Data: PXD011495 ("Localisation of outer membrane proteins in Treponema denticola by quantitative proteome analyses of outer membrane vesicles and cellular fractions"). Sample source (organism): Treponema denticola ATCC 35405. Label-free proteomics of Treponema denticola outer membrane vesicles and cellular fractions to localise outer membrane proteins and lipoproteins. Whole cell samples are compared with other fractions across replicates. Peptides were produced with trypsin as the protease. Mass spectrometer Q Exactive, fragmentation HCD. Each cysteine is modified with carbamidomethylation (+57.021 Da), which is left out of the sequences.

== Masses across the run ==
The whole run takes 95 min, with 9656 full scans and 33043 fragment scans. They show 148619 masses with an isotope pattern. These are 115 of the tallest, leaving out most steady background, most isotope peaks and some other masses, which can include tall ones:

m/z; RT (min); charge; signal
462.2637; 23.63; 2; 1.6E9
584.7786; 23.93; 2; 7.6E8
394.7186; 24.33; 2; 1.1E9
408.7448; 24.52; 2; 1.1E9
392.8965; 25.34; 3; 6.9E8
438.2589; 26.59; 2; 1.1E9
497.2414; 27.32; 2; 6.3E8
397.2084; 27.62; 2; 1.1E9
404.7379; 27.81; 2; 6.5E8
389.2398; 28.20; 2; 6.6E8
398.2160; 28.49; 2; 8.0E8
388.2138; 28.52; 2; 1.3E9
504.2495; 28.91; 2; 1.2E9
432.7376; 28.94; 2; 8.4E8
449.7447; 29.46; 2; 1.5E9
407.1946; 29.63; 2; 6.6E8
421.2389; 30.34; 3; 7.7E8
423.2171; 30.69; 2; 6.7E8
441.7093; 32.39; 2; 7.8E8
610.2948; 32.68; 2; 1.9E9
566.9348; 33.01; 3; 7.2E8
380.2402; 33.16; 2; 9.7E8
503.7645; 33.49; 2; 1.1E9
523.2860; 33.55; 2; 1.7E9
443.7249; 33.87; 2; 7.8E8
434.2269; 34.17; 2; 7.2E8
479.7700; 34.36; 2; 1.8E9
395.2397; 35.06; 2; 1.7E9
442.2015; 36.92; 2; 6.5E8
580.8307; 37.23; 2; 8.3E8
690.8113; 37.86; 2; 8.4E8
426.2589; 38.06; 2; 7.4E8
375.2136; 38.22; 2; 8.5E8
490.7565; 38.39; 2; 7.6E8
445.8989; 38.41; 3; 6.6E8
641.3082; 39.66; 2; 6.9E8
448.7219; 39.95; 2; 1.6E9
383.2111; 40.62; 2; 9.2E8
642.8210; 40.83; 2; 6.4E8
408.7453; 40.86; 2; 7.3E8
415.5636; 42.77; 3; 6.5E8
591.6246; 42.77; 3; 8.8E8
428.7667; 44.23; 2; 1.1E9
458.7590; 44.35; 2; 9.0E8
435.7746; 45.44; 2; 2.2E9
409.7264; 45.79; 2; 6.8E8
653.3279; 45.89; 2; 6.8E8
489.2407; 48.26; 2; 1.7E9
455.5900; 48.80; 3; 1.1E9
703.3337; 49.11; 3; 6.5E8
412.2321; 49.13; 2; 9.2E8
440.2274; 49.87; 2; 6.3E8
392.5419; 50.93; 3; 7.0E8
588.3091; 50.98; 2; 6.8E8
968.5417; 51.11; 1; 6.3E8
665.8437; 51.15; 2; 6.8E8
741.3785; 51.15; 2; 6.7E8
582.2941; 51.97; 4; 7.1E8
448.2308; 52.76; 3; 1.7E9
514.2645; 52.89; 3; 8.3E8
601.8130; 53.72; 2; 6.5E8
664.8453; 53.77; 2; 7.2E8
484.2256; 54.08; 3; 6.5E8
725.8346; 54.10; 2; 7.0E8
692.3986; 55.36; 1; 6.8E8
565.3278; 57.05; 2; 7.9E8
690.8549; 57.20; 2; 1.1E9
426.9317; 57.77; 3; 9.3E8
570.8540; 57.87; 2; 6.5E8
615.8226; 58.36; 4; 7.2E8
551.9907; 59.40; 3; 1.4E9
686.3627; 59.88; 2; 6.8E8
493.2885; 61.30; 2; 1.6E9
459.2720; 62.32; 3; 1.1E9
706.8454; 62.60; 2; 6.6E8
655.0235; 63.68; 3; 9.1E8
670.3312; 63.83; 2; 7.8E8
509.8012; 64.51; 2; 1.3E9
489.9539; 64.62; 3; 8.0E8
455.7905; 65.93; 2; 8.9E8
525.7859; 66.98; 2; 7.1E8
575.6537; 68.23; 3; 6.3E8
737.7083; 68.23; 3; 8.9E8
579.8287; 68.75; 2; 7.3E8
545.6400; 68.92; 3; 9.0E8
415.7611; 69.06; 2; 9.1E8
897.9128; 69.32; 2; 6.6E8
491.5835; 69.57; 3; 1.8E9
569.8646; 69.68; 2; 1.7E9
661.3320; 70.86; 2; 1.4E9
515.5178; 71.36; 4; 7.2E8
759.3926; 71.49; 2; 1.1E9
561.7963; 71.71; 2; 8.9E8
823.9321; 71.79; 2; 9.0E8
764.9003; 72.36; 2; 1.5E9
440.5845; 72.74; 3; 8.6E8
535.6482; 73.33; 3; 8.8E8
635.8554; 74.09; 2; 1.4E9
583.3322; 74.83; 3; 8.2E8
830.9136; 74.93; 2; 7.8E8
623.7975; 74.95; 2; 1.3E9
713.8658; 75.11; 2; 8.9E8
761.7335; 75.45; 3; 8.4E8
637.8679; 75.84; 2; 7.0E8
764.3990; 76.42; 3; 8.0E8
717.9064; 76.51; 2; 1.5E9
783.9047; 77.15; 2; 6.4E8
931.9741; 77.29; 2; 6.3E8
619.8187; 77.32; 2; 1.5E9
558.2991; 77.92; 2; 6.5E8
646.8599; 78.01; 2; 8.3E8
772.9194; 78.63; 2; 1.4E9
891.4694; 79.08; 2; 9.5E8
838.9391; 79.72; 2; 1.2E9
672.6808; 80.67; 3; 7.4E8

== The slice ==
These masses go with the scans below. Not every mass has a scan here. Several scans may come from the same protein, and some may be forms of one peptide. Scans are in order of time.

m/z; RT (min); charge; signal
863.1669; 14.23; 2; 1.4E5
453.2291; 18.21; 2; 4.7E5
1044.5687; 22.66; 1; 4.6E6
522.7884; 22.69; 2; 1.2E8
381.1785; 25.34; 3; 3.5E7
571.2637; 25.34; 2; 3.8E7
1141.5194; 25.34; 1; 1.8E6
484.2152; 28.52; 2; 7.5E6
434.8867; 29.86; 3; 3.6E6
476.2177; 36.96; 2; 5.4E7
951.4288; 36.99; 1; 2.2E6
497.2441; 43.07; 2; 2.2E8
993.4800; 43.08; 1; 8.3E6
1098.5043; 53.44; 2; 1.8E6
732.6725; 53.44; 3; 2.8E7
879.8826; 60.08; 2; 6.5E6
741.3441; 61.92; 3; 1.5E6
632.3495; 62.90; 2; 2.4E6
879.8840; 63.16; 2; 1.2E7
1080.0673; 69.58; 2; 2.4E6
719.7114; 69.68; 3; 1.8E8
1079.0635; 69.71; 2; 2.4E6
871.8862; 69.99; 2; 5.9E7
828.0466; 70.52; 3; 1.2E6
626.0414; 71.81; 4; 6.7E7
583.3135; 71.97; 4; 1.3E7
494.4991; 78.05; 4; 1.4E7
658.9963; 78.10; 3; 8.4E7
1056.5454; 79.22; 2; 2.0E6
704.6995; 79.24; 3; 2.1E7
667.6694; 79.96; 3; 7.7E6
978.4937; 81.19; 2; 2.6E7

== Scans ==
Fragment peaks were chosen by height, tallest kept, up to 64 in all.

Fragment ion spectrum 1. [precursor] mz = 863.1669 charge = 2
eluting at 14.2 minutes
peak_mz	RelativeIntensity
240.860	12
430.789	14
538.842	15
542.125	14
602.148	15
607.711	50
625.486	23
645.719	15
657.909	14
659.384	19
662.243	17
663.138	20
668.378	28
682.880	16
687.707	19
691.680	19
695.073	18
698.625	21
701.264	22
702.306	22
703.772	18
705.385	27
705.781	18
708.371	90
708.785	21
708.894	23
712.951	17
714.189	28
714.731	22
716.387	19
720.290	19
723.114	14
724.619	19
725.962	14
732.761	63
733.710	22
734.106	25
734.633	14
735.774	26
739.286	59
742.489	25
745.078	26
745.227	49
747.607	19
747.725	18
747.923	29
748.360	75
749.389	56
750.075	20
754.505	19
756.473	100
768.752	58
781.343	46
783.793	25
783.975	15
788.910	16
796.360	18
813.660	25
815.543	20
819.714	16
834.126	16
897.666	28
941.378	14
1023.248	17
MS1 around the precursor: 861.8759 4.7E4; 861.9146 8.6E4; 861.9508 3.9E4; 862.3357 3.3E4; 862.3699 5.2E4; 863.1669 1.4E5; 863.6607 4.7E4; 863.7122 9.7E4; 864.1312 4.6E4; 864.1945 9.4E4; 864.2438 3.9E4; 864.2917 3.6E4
Peak identities: no assignments
Top candidate: no peptide assigned

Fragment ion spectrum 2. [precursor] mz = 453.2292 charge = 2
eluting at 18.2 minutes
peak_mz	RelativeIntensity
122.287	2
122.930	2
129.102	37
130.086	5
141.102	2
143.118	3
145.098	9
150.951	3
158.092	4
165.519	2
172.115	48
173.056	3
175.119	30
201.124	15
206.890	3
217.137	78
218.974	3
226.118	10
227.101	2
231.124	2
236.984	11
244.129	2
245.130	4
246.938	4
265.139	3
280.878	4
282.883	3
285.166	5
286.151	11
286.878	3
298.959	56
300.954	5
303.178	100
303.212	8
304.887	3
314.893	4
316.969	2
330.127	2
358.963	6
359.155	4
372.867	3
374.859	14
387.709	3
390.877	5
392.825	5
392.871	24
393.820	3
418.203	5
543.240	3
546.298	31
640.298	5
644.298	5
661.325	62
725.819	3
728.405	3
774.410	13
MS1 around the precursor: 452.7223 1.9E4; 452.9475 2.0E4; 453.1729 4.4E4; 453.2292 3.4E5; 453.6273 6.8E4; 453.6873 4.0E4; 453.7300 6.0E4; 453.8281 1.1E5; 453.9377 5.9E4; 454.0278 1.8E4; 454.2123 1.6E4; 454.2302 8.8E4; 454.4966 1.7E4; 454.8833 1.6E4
Peak identities: 175.119 y1, 303.178 y2, 418.203 y3, 546.298 y4, 661.325 y5, 774.410 y6, 387.709 y6^2, 245.130 b2, 158.092 y1-NH3, 285.166 y2-H2O, 286.151 y2-NH3, 265.139 y4-NH3^2, 644.298 y5-NH3, 217.137 a2, 244.129 internal DK, 359.155 internal DKD
Top candidate: MIDKDQR
Confidence: 0.99
From: Tyrosine phenol-lyase (tpl, Q73NN4)

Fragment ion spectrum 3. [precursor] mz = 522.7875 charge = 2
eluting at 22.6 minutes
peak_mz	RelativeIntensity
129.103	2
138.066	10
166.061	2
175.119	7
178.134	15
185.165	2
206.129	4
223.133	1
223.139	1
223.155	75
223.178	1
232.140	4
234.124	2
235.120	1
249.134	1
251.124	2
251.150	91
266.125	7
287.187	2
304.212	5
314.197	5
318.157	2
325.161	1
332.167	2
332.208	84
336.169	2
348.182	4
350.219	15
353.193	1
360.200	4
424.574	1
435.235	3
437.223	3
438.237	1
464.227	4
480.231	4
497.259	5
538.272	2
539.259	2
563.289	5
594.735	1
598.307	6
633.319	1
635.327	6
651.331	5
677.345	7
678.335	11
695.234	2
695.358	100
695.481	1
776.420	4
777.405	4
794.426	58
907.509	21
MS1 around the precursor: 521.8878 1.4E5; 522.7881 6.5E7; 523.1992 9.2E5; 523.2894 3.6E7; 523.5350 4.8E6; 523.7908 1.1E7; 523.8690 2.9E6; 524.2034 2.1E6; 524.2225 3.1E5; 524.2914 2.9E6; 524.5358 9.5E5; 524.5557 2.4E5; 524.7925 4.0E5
Peak identities: 175.119 y1, 232.140 y2, 360.200 y3, 497.259 y4, 249.134 y4^2, 598.307 y5, 695.358 y6, 348.182 y6^2, 794.426 y7, 907.509 y8, 251.150 b2, 350.219 b3, 480.231 y4-NH3, 677.345 y6-H2O, 678.335 y6-NH3, 776.420 y7-H2O, 777.405 y7-NH3, 332.208 b3-H2O, 223.155 a2, 266.125 internal HQ, 318.157 internal PTH-H2O, 336.169 internal PTH, 435.235 internal VPTH, 464.227 internal PTHQ
Top candidate: HLVPTHQGR
Confidence: 0.99
From: Tyrosine phenol-lyase (tpl, Q73NN4)

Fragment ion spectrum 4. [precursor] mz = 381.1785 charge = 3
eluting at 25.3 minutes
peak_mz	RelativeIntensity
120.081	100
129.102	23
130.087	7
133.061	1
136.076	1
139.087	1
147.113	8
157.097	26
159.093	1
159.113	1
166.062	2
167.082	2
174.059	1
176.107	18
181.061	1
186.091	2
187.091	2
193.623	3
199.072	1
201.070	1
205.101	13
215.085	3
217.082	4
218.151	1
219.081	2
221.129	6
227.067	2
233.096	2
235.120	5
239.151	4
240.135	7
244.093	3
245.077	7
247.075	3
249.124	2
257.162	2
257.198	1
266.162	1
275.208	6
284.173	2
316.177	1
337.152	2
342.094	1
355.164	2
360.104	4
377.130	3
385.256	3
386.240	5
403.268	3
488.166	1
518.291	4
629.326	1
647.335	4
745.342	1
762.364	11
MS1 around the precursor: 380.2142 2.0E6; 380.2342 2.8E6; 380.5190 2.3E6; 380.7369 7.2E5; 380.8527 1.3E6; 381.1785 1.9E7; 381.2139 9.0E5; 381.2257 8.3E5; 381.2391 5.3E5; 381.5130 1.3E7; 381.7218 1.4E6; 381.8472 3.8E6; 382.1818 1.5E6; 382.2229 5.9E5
Peak identities: 147.113 y1, 275.208 y2, 403.268 y3, 518.291 y4, 647.335 y5, 762.364 y6, 249.124 b2, 129.102 y1-H2O, 130.087 y1-NH3, 257.198 y2-H2O, 385.256 y3-H2O, 386.240 y3-NH3, 193.623 y3-NH3^2, 629.326 y5-H2O, 745.342 y6-NH3, 221.129 a2, 205.101 internal TM-CO, 215.085 internal TM-H2O, 217.082 internal DE-CO, 219.081 internal MD-CO, 227.067 internal DE-H2O, 233.096 internal TM, 244.093 internal DQ, 245.077 internal DE, 247.075 internal MD, 257.162 internal QK, 342.094 internal DED-H2O, 360.104 internal DED, 488.166 internal DEDQ, 120.081 Imm-F
Top candidate: FTMDEDQKK
Confidence: 0.99
From: Ribosomal subunit interface protein, putative (TDE_1296, Q73N60)

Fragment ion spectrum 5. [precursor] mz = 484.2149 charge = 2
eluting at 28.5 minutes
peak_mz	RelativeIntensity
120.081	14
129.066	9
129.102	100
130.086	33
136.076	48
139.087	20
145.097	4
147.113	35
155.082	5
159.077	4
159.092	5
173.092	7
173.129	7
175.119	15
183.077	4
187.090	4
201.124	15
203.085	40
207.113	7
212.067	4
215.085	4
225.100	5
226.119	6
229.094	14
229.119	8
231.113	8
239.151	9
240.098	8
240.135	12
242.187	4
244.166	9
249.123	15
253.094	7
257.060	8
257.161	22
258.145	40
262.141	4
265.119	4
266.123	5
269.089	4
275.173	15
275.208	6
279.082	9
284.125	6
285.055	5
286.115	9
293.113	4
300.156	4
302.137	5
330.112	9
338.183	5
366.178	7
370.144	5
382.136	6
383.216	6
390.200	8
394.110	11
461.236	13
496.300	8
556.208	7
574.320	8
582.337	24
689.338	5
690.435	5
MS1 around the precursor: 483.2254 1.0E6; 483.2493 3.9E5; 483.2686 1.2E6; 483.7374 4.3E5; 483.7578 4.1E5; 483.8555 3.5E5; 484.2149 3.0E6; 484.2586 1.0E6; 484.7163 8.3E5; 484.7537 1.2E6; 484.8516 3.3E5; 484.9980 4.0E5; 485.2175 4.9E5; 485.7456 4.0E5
Peak identities: 147.113 y1, 275.173 y2, 390.200 y3, 461.236 y4, 574.320 y5, 279.082 b2, 394.110 b3, 129.102 y1-H2O, 130.086 y1-NH3, 257.161 y2-H2O, 258.145 y2-NH3, 215.085 b2-CH4SO, 330.112 b3-CH4SO, 300.156 internal DIA
Top candidate: M[Oxidation]MDIADQK
Confidence: 0.65
Runners-up: MM[Oxidation]DIADQK (confidence 0.35)
From: Ribosomal subunit interface protein, putative (TDE_1296, Q73N60)

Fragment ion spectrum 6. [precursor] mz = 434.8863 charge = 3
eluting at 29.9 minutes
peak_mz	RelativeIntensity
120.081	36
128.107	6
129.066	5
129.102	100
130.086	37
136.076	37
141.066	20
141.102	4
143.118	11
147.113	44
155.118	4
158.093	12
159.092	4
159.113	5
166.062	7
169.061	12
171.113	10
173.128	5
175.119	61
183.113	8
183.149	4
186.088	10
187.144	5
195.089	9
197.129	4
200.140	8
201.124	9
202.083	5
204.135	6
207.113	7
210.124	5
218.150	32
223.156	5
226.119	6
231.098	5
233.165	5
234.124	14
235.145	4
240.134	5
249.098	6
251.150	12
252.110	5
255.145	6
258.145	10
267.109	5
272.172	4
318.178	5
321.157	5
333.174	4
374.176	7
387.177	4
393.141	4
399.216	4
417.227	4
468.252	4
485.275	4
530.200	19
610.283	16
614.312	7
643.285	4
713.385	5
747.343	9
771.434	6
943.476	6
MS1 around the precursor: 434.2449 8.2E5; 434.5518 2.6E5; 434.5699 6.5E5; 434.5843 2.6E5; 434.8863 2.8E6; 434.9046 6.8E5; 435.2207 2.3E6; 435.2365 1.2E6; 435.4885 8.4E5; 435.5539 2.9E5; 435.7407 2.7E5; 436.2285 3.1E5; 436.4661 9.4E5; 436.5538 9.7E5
Peak identities: 147.113 y1, 218.150 y2, 333.174 y3, 610.283 y6, 747.343 y7, 374.176 y7^2, 186.088 b2, 129.102 y1-H2O, 130.086 y1-NH3, 200.140 y2-H2O, 201.124 y2-NH3, 169.061 b2-NH3, 158.093 a2, 240.134 internal SGI-H2O, 252.110 internal HGG, 258.145 internal SGI, 393.141 internal GGYD, 136.076 Imm-Y
Top candidate: ANSGIIHGGYDAK
Confidence: 0.99
From: Oxidoreductase, FAD-dependent (TDE_2643, Q73JD2)

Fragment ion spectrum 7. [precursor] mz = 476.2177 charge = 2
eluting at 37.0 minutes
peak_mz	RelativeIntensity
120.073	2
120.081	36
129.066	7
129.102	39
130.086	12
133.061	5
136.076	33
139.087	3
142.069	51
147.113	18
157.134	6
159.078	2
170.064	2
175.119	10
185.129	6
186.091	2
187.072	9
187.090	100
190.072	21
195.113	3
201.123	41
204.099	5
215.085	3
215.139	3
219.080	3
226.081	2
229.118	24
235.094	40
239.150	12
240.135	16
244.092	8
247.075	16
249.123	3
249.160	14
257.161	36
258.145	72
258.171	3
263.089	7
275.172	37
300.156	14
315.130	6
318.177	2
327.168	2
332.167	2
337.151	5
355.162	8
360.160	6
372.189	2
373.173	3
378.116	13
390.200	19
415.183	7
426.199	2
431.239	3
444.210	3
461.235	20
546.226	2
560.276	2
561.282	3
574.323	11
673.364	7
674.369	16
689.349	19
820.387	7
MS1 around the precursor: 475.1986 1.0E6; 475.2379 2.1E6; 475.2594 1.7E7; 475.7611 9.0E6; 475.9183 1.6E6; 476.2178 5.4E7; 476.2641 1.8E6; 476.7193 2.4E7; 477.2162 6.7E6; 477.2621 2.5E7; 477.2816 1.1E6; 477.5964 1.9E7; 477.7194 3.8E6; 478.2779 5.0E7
Peak identities: 147.113 y1, 275.172 y2, 390.200 y3, 461.235 y4, 574.323 y5, 689.349 y6, 820.387 y7, 263.089 b2, 378.116 b3, 129.102 y1-H2O, 130.086 y1-NH3, 257.161 y2-H2O, 258.145 y2-NH3, 372.189 y3-H2O, 373.173 y3-NH3, 444.210 y4-NH3, 235.094 a2, 300.156 internal DIA, 315.130 internal ADQ, 360.160 internal MDI, 415.183 internal DIAD
Top candidate: MMDIADQK
Confidence: 0.99
From: Ribosomal subunit interface protein, putative (TDE_1296, Q73N60)

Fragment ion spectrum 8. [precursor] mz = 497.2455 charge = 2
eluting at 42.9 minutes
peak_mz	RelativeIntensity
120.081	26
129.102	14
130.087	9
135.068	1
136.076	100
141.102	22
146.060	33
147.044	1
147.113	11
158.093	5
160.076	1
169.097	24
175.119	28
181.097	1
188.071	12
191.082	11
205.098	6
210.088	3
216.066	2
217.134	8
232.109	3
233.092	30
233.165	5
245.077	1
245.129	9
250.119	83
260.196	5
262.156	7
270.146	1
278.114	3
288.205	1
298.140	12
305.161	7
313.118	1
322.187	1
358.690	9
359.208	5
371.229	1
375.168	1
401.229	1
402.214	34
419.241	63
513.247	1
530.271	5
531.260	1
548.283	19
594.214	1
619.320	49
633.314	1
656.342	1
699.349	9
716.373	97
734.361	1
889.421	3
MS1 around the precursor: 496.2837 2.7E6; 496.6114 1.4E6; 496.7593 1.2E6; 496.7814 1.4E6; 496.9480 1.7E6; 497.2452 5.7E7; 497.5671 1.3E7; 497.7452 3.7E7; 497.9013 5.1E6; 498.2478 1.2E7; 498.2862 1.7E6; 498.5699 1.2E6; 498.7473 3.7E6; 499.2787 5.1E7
Peak identities: 175.119 y1, 322.187 y2, 419.241 y3, 548.283 y4, 619.320 y5, 716.373 y6, 358.690 y6^2, 278.114 b2, 375.168 b3, 158.093 y1-NH3, 305.161 y2-NH3, 401.229 y3-H2O, 402.214 y3-NH3, 530.271 y4-H2O, 531.260 y4-NH3, 699.349 y6-NH3, 250.119 a2, 141.102 internal PA-CO, 169.097 internal PA, 217.134 internal PF-CO, 245.129 internal PF, 298.140 internal PAE, 120.081 Imm-F, 136.076 Imm-Y
Top candidate: NYPAEPFR
Confidence: 0.99
From: Tyrosine phenol-lyase (tpl, Q73NN4)

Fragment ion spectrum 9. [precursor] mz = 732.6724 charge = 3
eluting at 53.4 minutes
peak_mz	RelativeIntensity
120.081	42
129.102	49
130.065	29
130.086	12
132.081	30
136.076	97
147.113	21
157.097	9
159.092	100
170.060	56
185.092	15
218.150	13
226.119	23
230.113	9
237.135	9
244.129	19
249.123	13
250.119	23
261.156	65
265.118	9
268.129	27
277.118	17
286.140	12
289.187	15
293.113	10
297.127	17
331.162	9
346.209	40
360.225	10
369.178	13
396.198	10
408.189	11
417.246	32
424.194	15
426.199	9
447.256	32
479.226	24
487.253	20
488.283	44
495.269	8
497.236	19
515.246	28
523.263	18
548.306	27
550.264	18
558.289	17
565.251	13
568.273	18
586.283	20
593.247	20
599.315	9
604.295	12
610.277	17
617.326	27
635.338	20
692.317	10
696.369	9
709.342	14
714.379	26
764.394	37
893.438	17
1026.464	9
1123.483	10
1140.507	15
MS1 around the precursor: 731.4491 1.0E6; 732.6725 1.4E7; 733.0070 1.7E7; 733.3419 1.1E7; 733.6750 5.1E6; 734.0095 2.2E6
Peak identities: 147.113 y1, 261.156 y2, 360.225 y3, 417.246 y4, 488.283 y5, 617.326 y6, 764.394 y7, 893.438 y8, 610.277 b6, 709.342 b7, 1026.464 b10, 1140.507 b11, 129.102 y1-H2O, 130.086 y1-NH3, 244.129 y2-NH3, 599.315 y6-H2O, 1123.483 b11-NH3, 157.097 internal GV, 230.113 internal GTA, 237.135 internal HV, 249.123 internal EF-CO, 265.118 internal YE-CO, 277.118 internal EF, 293.113 internal YE, 120.081 Imm-F, 136.076 Imm-Y, 159.092 Imm-W
Top candidate: WGGTAHVSTENYEFEAGVNK
Confidence: 0.99
From: Ribosomal subunit interface protein, putative (TDE_1296, Q73N60)

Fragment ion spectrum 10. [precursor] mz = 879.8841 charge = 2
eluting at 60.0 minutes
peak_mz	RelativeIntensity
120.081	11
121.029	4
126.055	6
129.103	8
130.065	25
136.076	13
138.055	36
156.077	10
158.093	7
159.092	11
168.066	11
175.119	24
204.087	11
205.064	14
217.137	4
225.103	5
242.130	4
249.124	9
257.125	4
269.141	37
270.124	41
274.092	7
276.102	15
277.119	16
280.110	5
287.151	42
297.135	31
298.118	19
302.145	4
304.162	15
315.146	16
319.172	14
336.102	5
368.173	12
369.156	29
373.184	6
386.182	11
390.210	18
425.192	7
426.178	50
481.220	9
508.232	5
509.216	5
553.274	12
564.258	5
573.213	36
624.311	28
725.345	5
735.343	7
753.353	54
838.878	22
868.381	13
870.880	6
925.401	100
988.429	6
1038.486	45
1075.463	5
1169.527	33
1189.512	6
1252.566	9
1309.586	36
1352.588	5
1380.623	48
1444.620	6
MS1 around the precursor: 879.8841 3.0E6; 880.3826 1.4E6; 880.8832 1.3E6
Peak identities: 175.119 y1, 319.172 y3, 390.210 y4, 553.274 y5, 624.311 y6, 753.353 y7, 868.381 y8, 925.401 y9, 1038.486 y10, 1169.527 y11, 1444.620 y14, 315.146 b2, 386.182 b3, 158.093 y1-NH3, 302.145 y3-NH3, 373.184 y4-NH3, 735.343 y7-H2O, 1252.566 y12-CH4SO, 1309.586 y13-CH4SO, 1380.623 y14-CH4SO, 297.135 b2-H2O, 298.118 b2-NH3, 368.173 b3-H2O, 369.156 b3-NH3, 425.192 b4-H2O, 426.178 b4-NH3, 573.213 b5-NH3, 287.151 a2, 870.880 prec-H2O^2, 205.064 internal GM[Oxidation], 276.102 internal AGM[Oxidation], 136.076 Imm-Y, 159.092 Imm-W
Top candidate: QWAGM[Oxidation]MIGDEAYAGSR
Confidence: 0.99
From: Tyrosine phenol-lyase (tpl, Q73NN4)

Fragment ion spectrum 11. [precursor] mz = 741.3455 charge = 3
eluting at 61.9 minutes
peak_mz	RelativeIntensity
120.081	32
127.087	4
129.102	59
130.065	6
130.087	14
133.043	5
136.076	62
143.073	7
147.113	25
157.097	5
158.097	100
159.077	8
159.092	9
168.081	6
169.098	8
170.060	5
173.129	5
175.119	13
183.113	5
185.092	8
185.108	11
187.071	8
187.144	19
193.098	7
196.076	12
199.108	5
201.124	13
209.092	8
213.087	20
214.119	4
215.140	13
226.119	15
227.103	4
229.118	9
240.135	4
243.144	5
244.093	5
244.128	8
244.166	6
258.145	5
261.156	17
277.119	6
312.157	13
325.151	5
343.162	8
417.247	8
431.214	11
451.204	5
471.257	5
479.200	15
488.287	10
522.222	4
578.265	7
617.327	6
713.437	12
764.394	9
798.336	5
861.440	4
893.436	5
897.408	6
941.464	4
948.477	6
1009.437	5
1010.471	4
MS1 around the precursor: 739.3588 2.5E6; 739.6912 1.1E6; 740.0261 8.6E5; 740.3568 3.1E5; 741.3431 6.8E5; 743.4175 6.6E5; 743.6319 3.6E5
Peak identities: 147.113 y1, 261.156 y2, 417.247 y4, 488.287 y5, 617.327 y6, 764.394 y7, 893.436 y8, 129.102 y1-H2O, 130.087 y1-NH3, 243.144 y2-H2O, 244.128 y2-NH3, 471.257 y5-NH3, 185.108 a1, 120.081 Imm-F, 136.076 Imm-Y, 159.092 Imm-W
Top candidate: [Delta:H(2)C(2)]-WGGTAHVSTENYEFEAGVNK
Confidence: 0.35
Runners-up: something unlisted (confidence 0.65)
From: Ribosomal subunit interface protein, putative (TDE_1296, Q73N60), if the peptide is right

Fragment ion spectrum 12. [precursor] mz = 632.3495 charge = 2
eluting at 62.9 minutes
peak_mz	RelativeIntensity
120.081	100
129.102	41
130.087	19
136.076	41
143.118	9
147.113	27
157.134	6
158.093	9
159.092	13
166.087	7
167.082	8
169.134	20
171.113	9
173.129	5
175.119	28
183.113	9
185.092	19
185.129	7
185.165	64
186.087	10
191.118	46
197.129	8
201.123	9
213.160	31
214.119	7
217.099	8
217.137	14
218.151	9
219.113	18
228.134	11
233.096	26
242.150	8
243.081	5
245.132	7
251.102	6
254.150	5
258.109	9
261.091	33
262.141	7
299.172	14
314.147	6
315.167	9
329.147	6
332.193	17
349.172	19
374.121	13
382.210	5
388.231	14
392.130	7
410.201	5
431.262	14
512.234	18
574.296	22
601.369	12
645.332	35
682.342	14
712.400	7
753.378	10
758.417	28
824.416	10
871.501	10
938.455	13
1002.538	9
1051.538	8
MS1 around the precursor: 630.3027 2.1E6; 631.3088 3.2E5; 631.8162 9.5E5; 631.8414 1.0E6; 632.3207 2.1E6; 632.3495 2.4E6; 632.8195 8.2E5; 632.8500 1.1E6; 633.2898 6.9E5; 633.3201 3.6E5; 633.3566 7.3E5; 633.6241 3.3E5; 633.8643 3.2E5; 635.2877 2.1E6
Peak identities: 147.113 y1, 262.141 y2, 349.172 y3, 512.234 y4, 682.342 y6, 753.378 y7, 824.416 y8, 938.455 y9, 1051.538 y10, 213.160 b2, 129.102 y1-H2O, 130.087 y1-NH3, 185.165 a2, 242.150 internal AGL, 299.172 internal INA, 314.147 internal NAAG, 136.076 Imm-Y
Top candidate: LVINAAGLYSDK
Confidence: 0.99
From: Oxidoreductase, FAD-dependent (TDE_2643, Q73JD2)

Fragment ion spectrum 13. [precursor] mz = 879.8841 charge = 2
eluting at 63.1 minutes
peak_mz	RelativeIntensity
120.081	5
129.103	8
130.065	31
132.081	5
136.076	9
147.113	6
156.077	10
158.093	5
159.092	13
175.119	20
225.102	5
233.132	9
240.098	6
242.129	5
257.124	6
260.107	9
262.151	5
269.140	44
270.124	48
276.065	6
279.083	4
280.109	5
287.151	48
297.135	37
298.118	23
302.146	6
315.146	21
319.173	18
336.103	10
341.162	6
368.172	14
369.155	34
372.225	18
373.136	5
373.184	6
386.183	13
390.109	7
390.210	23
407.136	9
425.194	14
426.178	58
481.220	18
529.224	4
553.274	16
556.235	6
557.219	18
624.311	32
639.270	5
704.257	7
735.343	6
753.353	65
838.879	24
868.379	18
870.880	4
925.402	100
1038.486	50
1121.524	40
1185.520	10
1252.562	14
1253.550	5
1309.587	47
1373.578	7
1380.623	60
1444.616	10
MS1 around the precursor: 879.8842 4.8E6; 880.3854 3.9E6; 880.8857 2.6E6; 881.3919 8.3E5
The same precursor as scan 10, but 3 min later. A modification may sit on another residue here, which would move the fragments between the two sites. Shared peaks include scan 10's y4, y5, y6, y7, y8, y9, y10 and y14.
Peak identities: 175.119 y1, 262.151 y2, 319.173 y3, 390.210 y4, 553.274 y5, 624.311 y6, 753.353 y7, 868.379 y8, 925.402 y9, 1038.486 y10, 1185.520 y11, 1373.578 y13, 1444.616 y14, 315.146 b2, 386.183 b3, 158.093 y1-NH3, 302.146 y3-NH3, 373.184 y4-NH3, 735.343 y7-H2O, 1121.524 y11-CH4SO, 1252.562 y12-CH4SO, 1309.587 y13-CH4SO, 1380.623 y14-CH4SO, 297.135 b2-H2O, 298.118 b2-NH3, 368.172 b3-H2O, 369.155 b3-NH3, 425.194 b4-H2O, 426.178 b4-NH3, 556.235 b5-H2O, 557.219 b5-NH3, 704.257 b6-NH3, 287.151 a2, 870.880 prec-H2O^2, 260.107 internal AGM, 279.083 internal MM[Oxidation], 336.103 internal GMM[Oxidation], 373.136 internal GDEA, 136.076 Imm-Y, 159.092 Imm-W
Top candidate: QWAGMM[Oxidation]IGDEAYAGSR
Confidence: 0.99
From: Tyrosine phenol-lyase (tpl, Q73NN4)

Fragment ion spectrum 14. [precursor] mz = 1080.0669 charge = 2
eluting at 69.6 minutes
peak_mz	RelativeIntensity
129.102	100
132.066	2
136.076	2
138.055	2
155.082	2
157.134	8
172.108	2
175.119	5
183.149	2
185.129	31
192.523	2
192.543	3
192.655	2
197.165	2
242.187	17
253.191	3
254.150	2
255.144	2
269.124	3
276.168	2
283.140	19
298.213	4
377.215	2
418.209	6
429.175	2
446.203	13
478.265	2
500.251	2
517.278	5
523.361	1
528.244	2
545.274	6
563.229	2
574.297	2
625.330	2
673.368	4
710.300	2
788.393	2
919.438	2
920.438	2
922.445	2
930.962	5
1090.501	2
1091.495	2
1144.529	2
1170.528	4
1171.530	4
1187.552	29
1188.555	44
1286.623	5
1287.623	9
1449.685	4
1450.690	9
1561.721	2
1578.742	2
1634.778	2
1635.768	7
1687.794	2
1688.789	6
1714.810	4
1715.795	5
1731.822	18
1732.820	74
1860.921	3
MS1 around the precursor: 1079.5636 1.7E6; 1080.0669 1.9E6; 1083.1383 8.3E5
Peak identities: 175.119 y1, 276.168 y2, 377.215 y3, 478.265 y4, 625.330 y5, 788.393 y6, 919.438 y7, 1090.501 y9, 1187.552 y10, 1286.623 y11, 1449.685 y12, 1578.742 y13, 1635.768 y14, 1732.820 y15, 1860.921 y16, 930.962 y16^2, 185.129 b2, 298.213 b3, 523.361 b5, 1170.528 y10-NH3, 1561.721 y13-NH3, 1714.810 y15-H2O, 1715.795 y15-NH3, 922.445 y16-NH3^2, 157.134 a2, 155.082 internal PG, 242.187 internal IK, 254.150 internal VPG, 269.124 internal PGN, 563.229 internal PGNMY, 710.300 internal PGNMYF, 136.076 Imm-Y, 920.438 y7 13C, 1171.530 y10-NH3 13C, 1188.555 y10 13C, 1287.623 y11 13C, 1450.690 y12 13C
Top candidate: IAIKPGQ[Deamidated]YVPGNMYFTTTR picked at isotope +1
Confidence: 0.50
Runners-up: IAIKPGQYVPGNMYFTTTR picked at isotope +2 (confidence 0.20); IAIKPGQYVPGN[Deamidated]MYFTTTR picked at isotope +1 (confidence 0.15)
From: Tyrosine phenol-lyase (tpl, Q73NN4)

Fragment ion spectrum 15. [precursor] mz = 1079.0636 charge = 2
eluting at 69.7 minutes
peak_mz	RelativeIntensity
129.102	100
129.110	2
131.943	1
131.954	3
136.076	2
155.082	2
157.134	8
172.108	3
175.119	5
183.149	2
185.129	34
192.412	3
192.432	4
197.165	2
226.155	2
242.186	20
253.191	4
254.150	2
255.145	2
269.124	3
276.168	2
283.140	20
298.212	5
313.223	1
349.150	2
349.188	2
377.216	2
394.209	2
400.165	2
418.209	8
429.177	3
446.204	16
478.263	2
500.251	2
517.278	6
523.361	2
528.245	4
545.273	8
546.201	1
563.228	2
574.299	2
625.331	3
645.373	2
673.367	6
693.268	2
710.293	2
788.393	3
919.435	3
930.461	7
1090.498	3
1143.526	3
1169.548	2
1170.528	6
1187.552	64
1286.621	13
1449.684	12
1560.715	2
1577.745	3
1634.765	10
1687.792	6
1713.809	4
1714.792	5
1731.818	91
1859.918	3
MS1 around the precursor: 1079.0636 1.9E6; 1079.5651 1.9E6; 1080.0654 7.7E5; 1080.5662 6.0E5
Peak identities: 175.119 y1, 276.168 y2, 377.216 y3, 478.263 y4, 625.331 y5, 788.393 y6, 919.435 y7, 1090.498 y9, 1187.552 y10, 1286.621 y11, 1449.684 y12, 1577.745 y13, 1634.765 y14, 1731.818 y15, 1859.918 y16, 930.461 y16^2, 185.129 b2, 298.212 b3, 523.361 b5, 1169.548 y10-H2O, 1170.528 y10-NH3, 1560.715 y13-NH3, 1713.809 y15-H2O, 1714.792 y15-NH3, 157.134 a2, 155.082 internal PG, 226.155 internal KP, 242.186 internal IK, 254.150 internal VPG, 269.124 internal PGN, 283.140 internal PGQ, 313.223 internal AIK, 349.150 internal GQY, 400.165 internal PGNM, 446.204 internal PGQY, 545.273 internal PGQYV, 563.228 internal PGNMY, 710.293 internal PGNMYF, 136.076 Imm-Y
Top candidate: IAIKPGQYVPGNMYFTTTR
Confidence: 0.99
From: Tyrosine phenol-lyase (tpl, Q73NN4)

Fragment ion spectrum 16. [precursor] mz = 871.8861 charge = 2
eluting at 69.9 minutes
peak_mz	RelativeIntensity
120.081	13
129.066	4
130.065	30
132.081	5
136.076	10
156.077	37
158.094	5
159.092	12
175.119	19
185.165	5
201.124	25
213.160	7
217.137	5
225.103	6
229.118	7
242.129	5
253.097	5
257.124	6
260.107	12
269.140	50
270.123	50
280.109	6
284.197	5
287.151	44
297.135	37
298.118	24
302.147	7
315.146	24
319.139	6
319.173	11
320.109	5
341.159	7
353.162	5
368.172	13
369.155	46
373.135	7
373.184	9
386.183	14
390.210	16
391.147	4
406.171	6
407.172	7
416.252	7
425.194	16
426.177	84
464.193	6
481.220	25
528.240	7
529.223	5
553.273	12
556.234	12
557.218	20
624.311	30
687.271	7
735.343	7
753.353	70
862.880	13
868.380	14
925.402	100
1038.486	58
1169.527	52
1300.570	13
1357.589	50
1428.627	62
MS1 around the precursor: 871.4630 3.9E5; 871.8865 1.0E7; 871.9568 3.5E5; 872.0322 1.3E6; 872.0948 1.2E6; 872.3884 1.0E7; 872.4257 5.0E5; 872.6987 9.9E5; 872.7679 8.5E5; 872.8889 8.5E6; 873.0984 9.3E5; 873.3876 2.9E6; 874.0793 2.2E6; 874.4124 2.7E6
Relative to scan 10, the neutral mass is about 16.00 Da lighter. The peaks in common include scan 10's y4, y5, y6, y7, y8, y9, y10 and y11. Moved by the same mass: scan 10's y14 to 1428.627.
Peak identities: 175.119 y1, 319.173 y3, 390.210 y4, 553.273 y5, 624.311 y6, 753.353 y7, 868.380 y8, 925.402 y9, 1038.486 y10, 1169.527 y11, 1300.570 y12, 1357.589 y13, 1428.627 y14, 315.146 b2, 386.183 b3, 158.094 y1-NH3, 302.147 y3-NH3, 373.184 y4-NH3, 735.343 y7-H2O, 297.135 b2-H2O, 298.118 b2-NH3, 368.172 b3-H2O, 369.155 b3-NH3, 425.194 b4-H2O, 426.177 b4-NH3, 556.234 b5-H2O, 557.218 b5-NH3, 687.271 b6-H2O, 287.151 a2, 862.880 prec-H2O^2, 129.066 internal AG, 260.107 internal AGM, 320.109 internal GMM, 373.135 internal GDEA, 391.147 internal AGMM, 136.076 Imm-Y, 159.092 Imm-W
Top candidate: QWAGMMIGDEAYAGSR
Confidence: 0.99
From: Tyrosine phenol-lyase (tpl, Q73NN4)

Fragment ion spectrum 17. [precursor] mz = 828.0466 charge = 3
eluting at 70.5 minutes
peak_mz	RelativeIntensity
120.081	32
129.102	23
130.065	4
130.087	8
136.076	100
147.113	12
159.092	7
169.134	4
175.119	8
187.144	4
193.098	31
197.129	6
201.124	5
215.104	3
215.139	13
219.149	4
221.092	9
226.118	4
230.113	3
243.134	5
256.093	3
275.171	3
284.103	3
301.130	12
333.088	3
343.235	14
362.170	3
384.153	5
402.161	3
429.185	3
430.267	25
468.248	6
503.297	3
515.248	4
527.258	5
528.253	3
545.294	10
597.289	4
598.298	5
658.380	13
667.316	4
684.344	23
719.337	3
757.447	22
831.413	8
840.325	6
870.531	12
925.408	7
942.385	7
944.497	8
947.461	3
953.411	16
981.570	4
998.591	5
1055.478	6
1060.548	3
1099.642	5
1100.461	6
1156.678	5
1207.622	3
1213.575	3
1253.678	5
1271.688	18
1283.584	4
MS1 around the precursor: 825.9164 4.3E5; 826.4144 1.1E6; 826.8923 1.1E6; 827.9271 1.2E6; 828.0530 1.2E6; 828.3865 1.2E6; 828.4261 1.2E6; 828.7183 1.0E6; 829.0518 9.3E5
Peak identities: 147.113 y1, 275.171 y3, 527.258 y5, 598.298 y6, 942.385 y9, 1055.478 y10, 1283.584 y12, 301.130 b2, 429.185 b3, 840.325 b8, 953.411 b9, 1100.461 b10, 129.102 y1-H2O, 130.087 y1-NH3, 362.170 internal FVD, 120.081 Imm-F, 136.076 Imm-Y
Top candidate: YHQEAN[Ammonia-loss]GGIFVDIINDDAHDAGK
Confidence: 0.65
Runners-up: something unlisted (confidence 0.35)
From: Tyrosine phenol-lyase (tpl, Q73NN4), if the peptide is right

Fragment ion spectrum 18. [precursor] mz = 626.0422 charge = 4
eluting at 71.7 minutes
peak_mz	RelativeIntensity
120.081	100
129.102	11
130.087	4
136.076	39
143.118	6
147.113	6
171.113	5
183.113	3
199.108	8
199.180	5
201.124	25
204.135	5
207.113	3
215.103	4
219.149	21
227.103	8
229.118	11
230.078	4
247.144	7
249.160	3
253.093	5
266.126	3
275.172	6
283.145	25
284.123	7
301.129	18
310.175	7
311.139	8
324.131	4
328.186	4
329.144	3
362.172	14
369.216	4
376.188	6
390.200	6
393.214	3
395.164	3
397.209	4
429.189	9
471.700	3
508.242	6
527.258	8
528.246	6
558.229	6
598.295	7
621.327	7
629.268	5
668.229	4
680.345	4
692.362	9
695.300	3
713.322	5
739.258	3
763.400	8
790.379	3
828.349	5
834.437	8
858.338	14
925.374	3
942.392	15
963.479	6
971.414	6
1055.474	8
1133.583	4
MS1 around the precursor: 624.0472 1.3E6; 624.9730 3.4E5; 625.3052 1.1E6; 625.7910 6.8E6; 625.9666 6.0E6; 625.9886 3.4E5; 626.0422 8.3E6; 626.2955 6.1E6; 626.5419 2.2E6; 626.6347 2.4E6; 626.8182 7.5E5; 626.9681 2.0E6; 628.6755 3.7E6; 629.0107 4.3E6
Peak identities: 147.113 y1, 204.135 y2, 275.172 y3, 390.200 y4, 527.258 y5, 598.295 y6, 713.322 y7, 828.349 y8, 942.392 y9, 471.700 y9^2, 1055.474 y10, 528.246 y10^2, 301.129 b2, 429.189 b3, 558.229 b4, 629.268 b5, 858.338 b8, 971.414 b9, 129.102 y1-H2O, 130.087 y1-NH3, 925.374 y9-NH3, 143.118 internal GI-CO, 171.113 internal GI, 201.124 internal DI-CO, 215.103 internal VD, 219.149 internal FV-CO, 229.118 internal DI, 230.078 internal ND, 247.144 internal FV, 253.093 internal HD, 266.126 internal HQ, 324.131 internal DAH, 328.186 internal VDI, 329.144 internal QEA, 362.172 internal FVD, 120.081 Imm-F, 136.076 Imm-Y
Top candidate: YHQEAN[Deamidated]GGIFVDIINDDAHDAGK picked at isotope +1
Confidence: 0.90
From: Tyrosine phenol-lyase (tpl, Q73NN4)

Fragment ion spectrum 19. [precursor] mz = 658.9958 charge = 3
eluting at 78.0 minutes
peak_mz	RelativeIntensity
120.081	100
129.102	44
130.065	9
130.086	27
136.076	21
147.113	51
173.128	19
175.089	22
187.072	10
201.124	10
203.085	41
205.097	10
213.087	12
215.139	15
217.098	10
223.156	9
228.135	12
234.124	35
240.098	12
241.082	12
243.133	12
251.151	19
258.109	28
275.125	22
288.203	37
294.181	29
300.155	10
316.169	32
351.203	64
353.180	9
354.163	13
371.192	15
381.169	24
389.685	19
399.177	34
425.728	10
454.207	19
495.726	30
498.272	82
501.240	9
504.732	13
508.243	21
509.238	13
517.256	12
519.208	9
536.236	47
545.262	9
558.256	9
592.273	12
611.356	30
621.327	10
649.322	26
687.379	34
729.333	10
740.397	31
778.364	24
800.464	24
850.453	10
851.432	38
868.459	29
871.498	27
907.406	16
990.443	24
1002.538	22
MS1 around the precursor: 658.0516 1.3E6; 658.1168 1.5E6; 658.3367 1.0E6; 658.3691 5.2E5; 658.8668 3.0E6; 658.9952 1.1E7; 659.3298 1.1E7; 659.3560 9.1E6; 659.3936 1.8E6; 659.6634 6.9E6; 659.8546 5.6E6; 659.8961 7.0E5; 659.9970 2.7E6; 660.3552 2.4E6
Peak identities: 147.113 y1, 294.181 y2, 351.203 y3, 498.272 y4, 611.356 y5, 740.397 y6, 868.459 y7, 399.177 b3, 536.236 b4, 649.322 b5, 778.364 b6, 389.685 b6^2, 907.406 b7, 454.207 b7^2, 504.732 b8^2, 129.102 y1-H2O, 130.086 y1-NH3, 850.453 y7-H2O, 851.432 y7-NH3, 425.728 y7-H2O^2, 381.169 b3-H2O, 519.208 b4-NH3, 990.443 b8-H2O, 495.726 b8-H2O^2, 545.262 b9-H2O^2, 234.124 a2, 508.243 a4, 621.327 a5, 173.128 internal TV-CO, 201.124 internal TV, 205.097 internal FG, 215.139 internal LE-CO, 223.156 internal HL-CO, 228.135 internal VQ, 240.098 internal QE-H2O, 243.133 internal LE, 251.151 internal HL, 258.109 internal QE, 275.125 internal HH, 353.180 internal QEI-H2O, 371.192 internal QEI, 509.238 internal HLEE, 120.081 Imm-F
Top candidate: NFHHLEETVQEIFGFK
Confidence: 0.99
From: Tyrosine phenol-lyase (tpl, Q73NN4)

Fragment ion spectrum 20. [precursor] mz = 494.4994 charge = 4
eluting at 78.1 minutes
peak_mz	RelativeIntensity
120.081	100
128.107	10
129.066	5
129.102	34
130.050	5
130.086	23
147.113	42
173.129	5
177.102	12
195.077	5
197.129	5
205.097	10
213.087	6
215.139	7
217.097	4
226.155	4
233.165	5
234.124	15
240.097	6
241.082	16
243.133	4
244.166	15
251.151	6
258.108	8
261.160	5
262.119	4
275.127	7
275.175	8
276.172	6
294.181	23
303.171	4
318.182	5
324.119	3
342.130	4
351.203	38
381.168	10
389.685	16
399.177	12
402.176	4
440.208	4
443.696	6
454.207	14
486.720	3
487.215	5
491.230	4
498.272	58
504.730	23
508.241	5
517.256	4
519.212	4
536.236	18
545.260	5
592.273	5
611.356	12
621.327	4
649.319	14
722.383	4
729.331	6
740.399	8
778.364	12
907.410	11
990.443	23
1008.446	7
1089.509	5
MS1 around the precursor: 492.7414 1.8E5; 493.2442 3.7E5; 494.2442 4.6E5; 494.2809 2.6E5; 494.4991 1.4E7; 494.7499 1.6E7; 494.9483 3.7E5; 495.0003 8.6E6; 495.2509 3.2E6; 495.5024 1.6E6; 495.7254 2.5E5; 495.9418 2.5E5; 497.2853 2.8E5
Same neutral mass as scan 19, in a different charge state and at about the same time. Shared peaks include scan 19's b7^2, b8^2, y1, y2, y3, y4, y5 and y6.
Peak identities: 147.113 y1, 294.181 y2, 351.203 y3, 498.272 y4, 611.356 y5, 740.399 y6, 262.119 b2, 399.177 b3, 536.236 b4, 649.319 b5, 778.364 b6, 389.685 b6^2, 907.410 b7, 454.207 b7^2, 1008.446 b8, 504.730 b8^2, 129.102 y1-H2O, 130.086 y1-NH3, 276.172 y2-H2O, 722.383 y6-H2O, 381.168 b3-H2O, 519.212 b4-NH3, 990.443 b8-H2O, 1089.509 b9-H2O, 545.260 b9-H2O^2, 234.124 a2, 508.241 a4, 621.327 a5, 177.102 internal FG-CO, 205.097 internal FG, 215.139 internal LE-CO, 233.165 internal IF-CO, 240.097 internal QE-H2O, 243.133 internal LE, 251.151 internal HL, 258.108 internal QE, 261.160 internal IF, 275.127 internal HH, 318.182 internal IFG, 120.081 Imm-F
Top candidate: NFHHLEETVQEIFGFK
Confidence: 0.99
From: Tyrosine phenol-lyase (tpl, Q73NN4)

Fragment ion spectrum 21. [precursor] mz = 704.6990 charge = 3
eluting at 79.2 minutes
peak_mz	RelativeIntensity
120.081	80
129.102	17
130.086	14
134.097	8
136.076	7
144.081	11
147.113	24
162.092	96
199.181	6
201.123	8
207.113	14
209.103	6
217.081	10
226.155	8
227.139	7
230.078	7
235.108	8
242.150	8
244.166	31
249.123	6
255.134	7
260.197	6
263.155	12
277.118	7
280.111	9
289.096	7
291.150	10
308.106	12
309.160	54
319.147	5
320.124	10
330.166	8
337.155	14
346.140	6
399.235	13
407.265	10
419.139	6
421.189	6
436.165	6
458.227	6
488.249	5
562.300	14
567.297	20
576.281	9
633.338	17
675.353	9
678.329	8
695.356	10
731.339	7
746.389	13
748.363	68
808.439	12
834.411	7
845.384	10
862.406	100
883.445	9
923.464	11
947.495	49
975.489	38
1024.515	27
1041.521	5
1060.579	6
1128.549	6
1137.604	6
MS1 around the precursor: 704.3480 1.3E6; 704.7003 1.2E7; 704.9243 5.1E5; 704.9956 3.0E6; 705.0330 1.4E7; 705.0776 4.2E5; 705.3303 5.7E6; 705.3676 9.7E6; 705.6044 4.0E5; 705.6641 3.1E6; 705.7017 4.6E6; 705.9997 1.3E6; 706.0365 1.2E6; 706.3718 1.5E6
Peak identities: 147.113 y1, 260.197 y2, 407.265 y3, 567.297 y4, 695.356 y5, 808.439 y6, 923.464 y7, 1024.515 y8, 1137.604 y9, 399.235 b3, 562.300 b4, 633.338 b5, 748.363 b6, 862.406 b7, 975.489 b8, 488.249 b8^2, 129.102 y1-H2O, 130.086 y1-NH3, 678.329 y5-NH3, 731.339 b6-NH3, 845.384 b7-NH3, 834.411 a7, 947.495 a8, 207.113 internal YA-CO, 217.081 internal TD, 230.078 internal DN, 235.108 internal YA, 242.150 internal IQ, 280.111 internal CF-CO, 289.096 internal QC, 308.106 internal CF, 330.166 internal ITD, 421.189 internal CFI, 436.165 internal QCF, 458.227 internal TDIQ, 120.081 Imm-F, 136.076 Imm-Y
Top candidate: RIEYADNLITDIQCFIK
Confidence: 0.99
From: Ribosomal subunit interface protein, putative (TDE_1296, Q73N60)

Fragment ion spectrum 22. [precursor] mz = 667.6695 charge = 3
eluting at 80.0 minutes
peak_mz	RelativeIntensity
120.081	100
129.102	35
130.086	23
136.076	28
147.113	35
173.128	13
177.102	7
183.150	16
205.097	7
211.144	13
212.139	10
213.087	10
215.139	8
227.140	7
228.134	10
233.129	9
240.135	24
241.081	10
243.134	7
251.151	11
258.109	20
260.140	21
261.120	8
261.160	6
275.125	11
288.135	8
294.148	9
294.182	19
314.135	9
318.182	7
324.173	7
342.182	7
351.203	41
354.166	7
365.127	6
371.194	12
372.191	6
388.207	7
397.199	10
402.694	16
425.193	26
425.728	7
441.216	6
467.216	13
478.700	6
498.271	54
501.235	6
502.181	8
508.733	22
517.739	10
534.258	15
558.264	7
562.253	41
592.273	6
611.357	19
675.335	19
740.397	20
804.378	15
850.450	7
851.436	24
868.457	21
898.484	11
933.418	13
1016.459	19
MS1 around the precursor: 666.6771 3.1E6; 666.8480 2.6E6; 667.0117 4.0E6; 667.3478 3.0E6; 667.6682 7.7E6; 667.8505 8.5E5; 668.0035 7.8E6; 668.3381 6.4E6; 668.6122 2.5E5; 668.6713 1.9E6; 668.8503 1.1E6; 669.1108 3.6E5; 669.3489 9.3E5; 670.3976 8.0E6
Relative to scan 20, this peptide measures about 26.02 Da heavier. The peaks in common include that scan's y1, y2, y3, y4, y5 and y6. Shifted by that mass: that scan's b2 to 288.135, b3 to 425.193, b4 to 562.253, b5 to 675.335, b6 to 804.378.
Peak identities: 147.113 y1, 294.182 y2, 351.203 y3, 498.271 y4, 611.357 y5, 740.397 y6, 868.457 y7, 288.135 b2, 425.193 b3, 562.253 b4, 675.335 b5, 804.378 b6, 402.694 b6^2, 933.418 b7, 467.216 b7^2, 517.739 b8^2, 129.102 y1-H2O, 130.086 y1-NH3, 850.450 y7-H2O, 851.436 y7-NH3, 425.728 y7-H2O^2, 1016.459 b8-H2O, 508.733 b8-H2O^2, 558.264 b9-H2O^2, 260.140 a2, 397.199 a3, 534.258 a4, 177.102 internal FG-CO, 205.097 internal FG, 215.139 internal LE-CO, 228.134 internal VQ, 243.134 internal LE, 251.151 internal HL, 258.109 internal QE, 261.160 internal IF, 275.125 internal HH, 318.182 internal IFG, 371.194 internal QEI, 388.207 internal HHL, 120.081 Imm-F
Top candidate: [Delta:H(2)C(2)]-NFHHLEETVQEIFGFK
Confidence: 0.90
From: Tyrosine phenol-lyase (tpl, Q73NN4)

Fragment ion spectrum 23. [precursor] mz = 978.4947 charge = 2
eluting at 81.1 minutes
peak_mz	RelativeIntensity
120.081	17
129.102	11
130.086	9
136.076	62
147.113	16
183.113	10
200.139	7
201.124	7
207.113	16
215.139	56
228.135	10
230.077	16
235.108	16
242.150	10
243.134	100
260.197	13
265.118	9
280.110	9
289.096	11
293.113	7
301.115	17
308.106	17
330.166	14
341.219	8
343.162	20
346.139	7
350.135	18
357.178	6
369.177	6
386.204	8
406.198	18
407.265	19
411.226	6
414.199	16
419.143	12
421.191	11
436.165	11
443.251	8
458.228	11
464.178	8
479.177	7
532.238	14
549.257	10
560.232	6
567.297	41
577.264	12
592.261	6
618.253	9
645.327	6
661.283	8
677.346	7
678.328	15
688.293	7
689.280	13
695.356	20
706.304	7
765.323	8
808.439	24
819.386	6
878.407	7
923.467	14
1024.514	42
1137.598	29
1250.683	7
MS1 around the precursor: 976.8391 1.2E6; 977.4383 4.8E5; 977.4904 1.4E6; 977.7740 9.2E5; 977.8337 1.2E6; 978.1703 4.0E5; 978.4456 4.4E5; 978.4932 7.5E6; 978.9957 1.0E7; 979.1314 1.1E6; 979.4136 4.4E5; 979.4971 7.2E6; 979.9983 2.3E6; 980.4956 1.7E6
Against scan 21, this peptide measures about 156.10 Da lighter. Shared peaks include scan 21's y2, y3, y4, y5, y6, y7, y8 and y9. Moved by the same mass: that scan's b3 to 243.134 (b2 here), b4 to 406.198 (b3 here), b6 to 592.261 (b5 here), b7 to 706.304 (b6 here), b8 to 819.386 (b7 here).
Peak identities: 147.113 y1, 260.197 y2, 407.265 y3, 567.297 y4, 695.356 y5, 808.439 y6, 923.467 y7, 1024.514 y8, 1137.598 y9, 1250.683 y10, 243.134 b2, 406.198 b3, 592.261 b5, 706.304 b6, 819.386 b7, 129.102 y1-H2O, 130.086 y1-NH3, 678.328 y5-NH3, 688.293 b6-H2O, 689.280 b6-NH3, 215.139 a2, 200.139 internal NL-CO, 207.113 internal YA-CO, 228.135 internal NL, 230.077 internal DN, 235.108 internal YA, 242.150 internal IQ, 265.118 internal EY-CO, 280.110 internal CF-CO, 289.096 internal QC, 293.113 internal EY, 301.115 internal ADN, 308.106 internal CF, 330.166 internal ITD, 341.219 internal NLI, 343.162 internal DNL, 350.135 internal YAD, 357.178 internal DIQ, 414.199 internal ADNL, 421.191 internal CFI, 436.165 internal QCF, 443.251 internal LITD, 458.228 internal TDIQ, 464.178 internal YADN, 479.177 internal EYAD, 120.081 Imm-F, 136.076 Imm-Y
Top candidate: IEYADNLITDIQCFIK
Confidence: 0.99
From: Ribosomal subunit interface protein, putative (TDE_1296, Q73N60)

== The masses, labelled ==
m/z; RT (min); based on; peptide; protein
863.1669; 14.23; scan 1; no label; -
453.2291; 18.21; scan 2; MIDKDQR; tpl
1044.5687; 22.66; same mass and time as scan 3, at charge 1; HLVPTHQGR; tpl
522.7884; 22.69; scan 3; HLVPTHQGR; tpl
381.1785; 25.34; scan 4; FTMDEDQKK; Ribosomal subunit interface protein, putative (Q73N60)
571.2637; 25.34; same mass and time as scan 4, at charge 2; FTMDEDQKK; Ribosomal subunit interface protein, putative (Q73N60)
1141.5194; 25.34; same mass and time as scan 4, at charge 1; FTMDEDQKK; Ribosomal subunit interface protein, putative (Q73N60)
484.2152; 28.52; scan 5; M[Oxidation]MDIADQK (site uncertain); Ribosomal subunit interface protein, putative (Q73N60)
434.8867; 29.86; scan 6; ANSGIIHGGYDAK; Oxidoreductase, FAD-dependent (Q73JD2)
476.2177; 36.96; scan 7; MMDIADQK; Ribosomal subunit interface protein, putative (Q73N60)
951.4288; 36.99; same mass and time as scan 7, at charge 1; MMDIADQK; Ribosomal subunit interface protein, putative (Q73N60)
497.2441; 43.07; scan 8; NYPAEPFR; tpl
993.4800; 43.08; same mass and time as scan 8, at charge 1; NYPAEPFR; tpl
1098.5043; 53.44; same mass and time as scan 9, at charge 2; WGGTAHVSTENYEFEAGVNK; Ribosomal subunit interface protein, putative (Q73N60)
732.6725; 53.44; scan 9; WGGTAHVSTENYEFEAGVNK; Ribosomal subunit interface protein, putative (Q73N60)
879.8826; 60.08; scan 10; QWAGM[Oxidation]MIGDEAYAGSR; tpl
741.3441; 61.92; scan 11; [Delta:H(2)C(2)]-WGGTAHVSTENYEFEAGVNK (only a guess); Ribosomal subunit interface protein, putative (Q73N60), if the peptide is right
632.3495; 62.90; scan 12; LVINAAGLYSDK; Oxidoreductase, FAD-dependent (Q73JD2)
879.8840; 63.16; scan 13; QWAGMM[Oxidation]IGDEAYAGSR; tpl
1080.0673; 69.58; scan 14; IAIKPGQ[Deamidated]YVPGNMYFTTTR picked at isotope +1 (uncertain); tpl
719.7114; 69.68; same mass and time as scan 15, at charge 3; IAIKPGQYVPGNMYFTTTR; tpl
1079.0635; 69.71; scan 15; IAIKPGQYVPGNMYFTTTR; tpl
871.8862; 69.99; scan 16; QWAGMMIGDEAYAGSR; tpl
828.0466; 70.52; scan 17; YHQEAN[Ammonia-loss]GGIFVDIINDDAHDAGK (uncertain); tpl, if the peptide is right
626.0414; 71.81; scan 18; YHQEAN[Deamidated]GGIFVDIINDDAHDAGK picked at isotope +1; tpl
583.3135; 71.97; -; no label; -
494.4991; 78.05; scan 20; NFHHLEETVQEIFGFK; tpl
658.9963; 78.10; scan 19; NFHHLEETVQEIFGFK; tpl
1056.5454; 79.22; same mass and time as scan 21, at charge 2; RIEYADNLITDIQCFIK; Ribosomal subunit interface protein, putative (Q73N60)
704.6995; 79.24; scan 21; RIEYADNLITDIQCFIK; Ribosomal subunit interface protein, putative (Q73N60)
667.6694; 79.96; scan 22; [Delta:H(2)C(2)]-NFHHLEETVQEIFGFK; tpl
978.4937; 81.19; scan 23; IEYADNLITDIQCFIK; Ribosomal subunit interface protein, putative (Q73N60)

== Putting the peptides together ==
- Scans 2, 3, 8, 10, 13, 14, 15, 16, 18, 19, 20 and 22: 7 peptides of Tyrosine phenol-lyase (tpl, Q73NN4). These scans cover residues 5-12, 21-27, 63-103 and 112-153 of its 459 residues. Scan 17 may belong here too.
- Scans 4, 5, 7, 9, 21 and 23: 5 peptides of Ribosomal subunit interface protein, putative (TDE_1296, Q73N60). These scans cover residues 10-18, 26-42 and 57-84 of its 96 residues. Scan 11 may belong here too.
- Scans 6 and 12: 2 peptides of Oxidoreductase, FAD-dependent (TDE_2643, Q73JD2). These scans cover residues 43-55 and 200-211 of its 489 residues.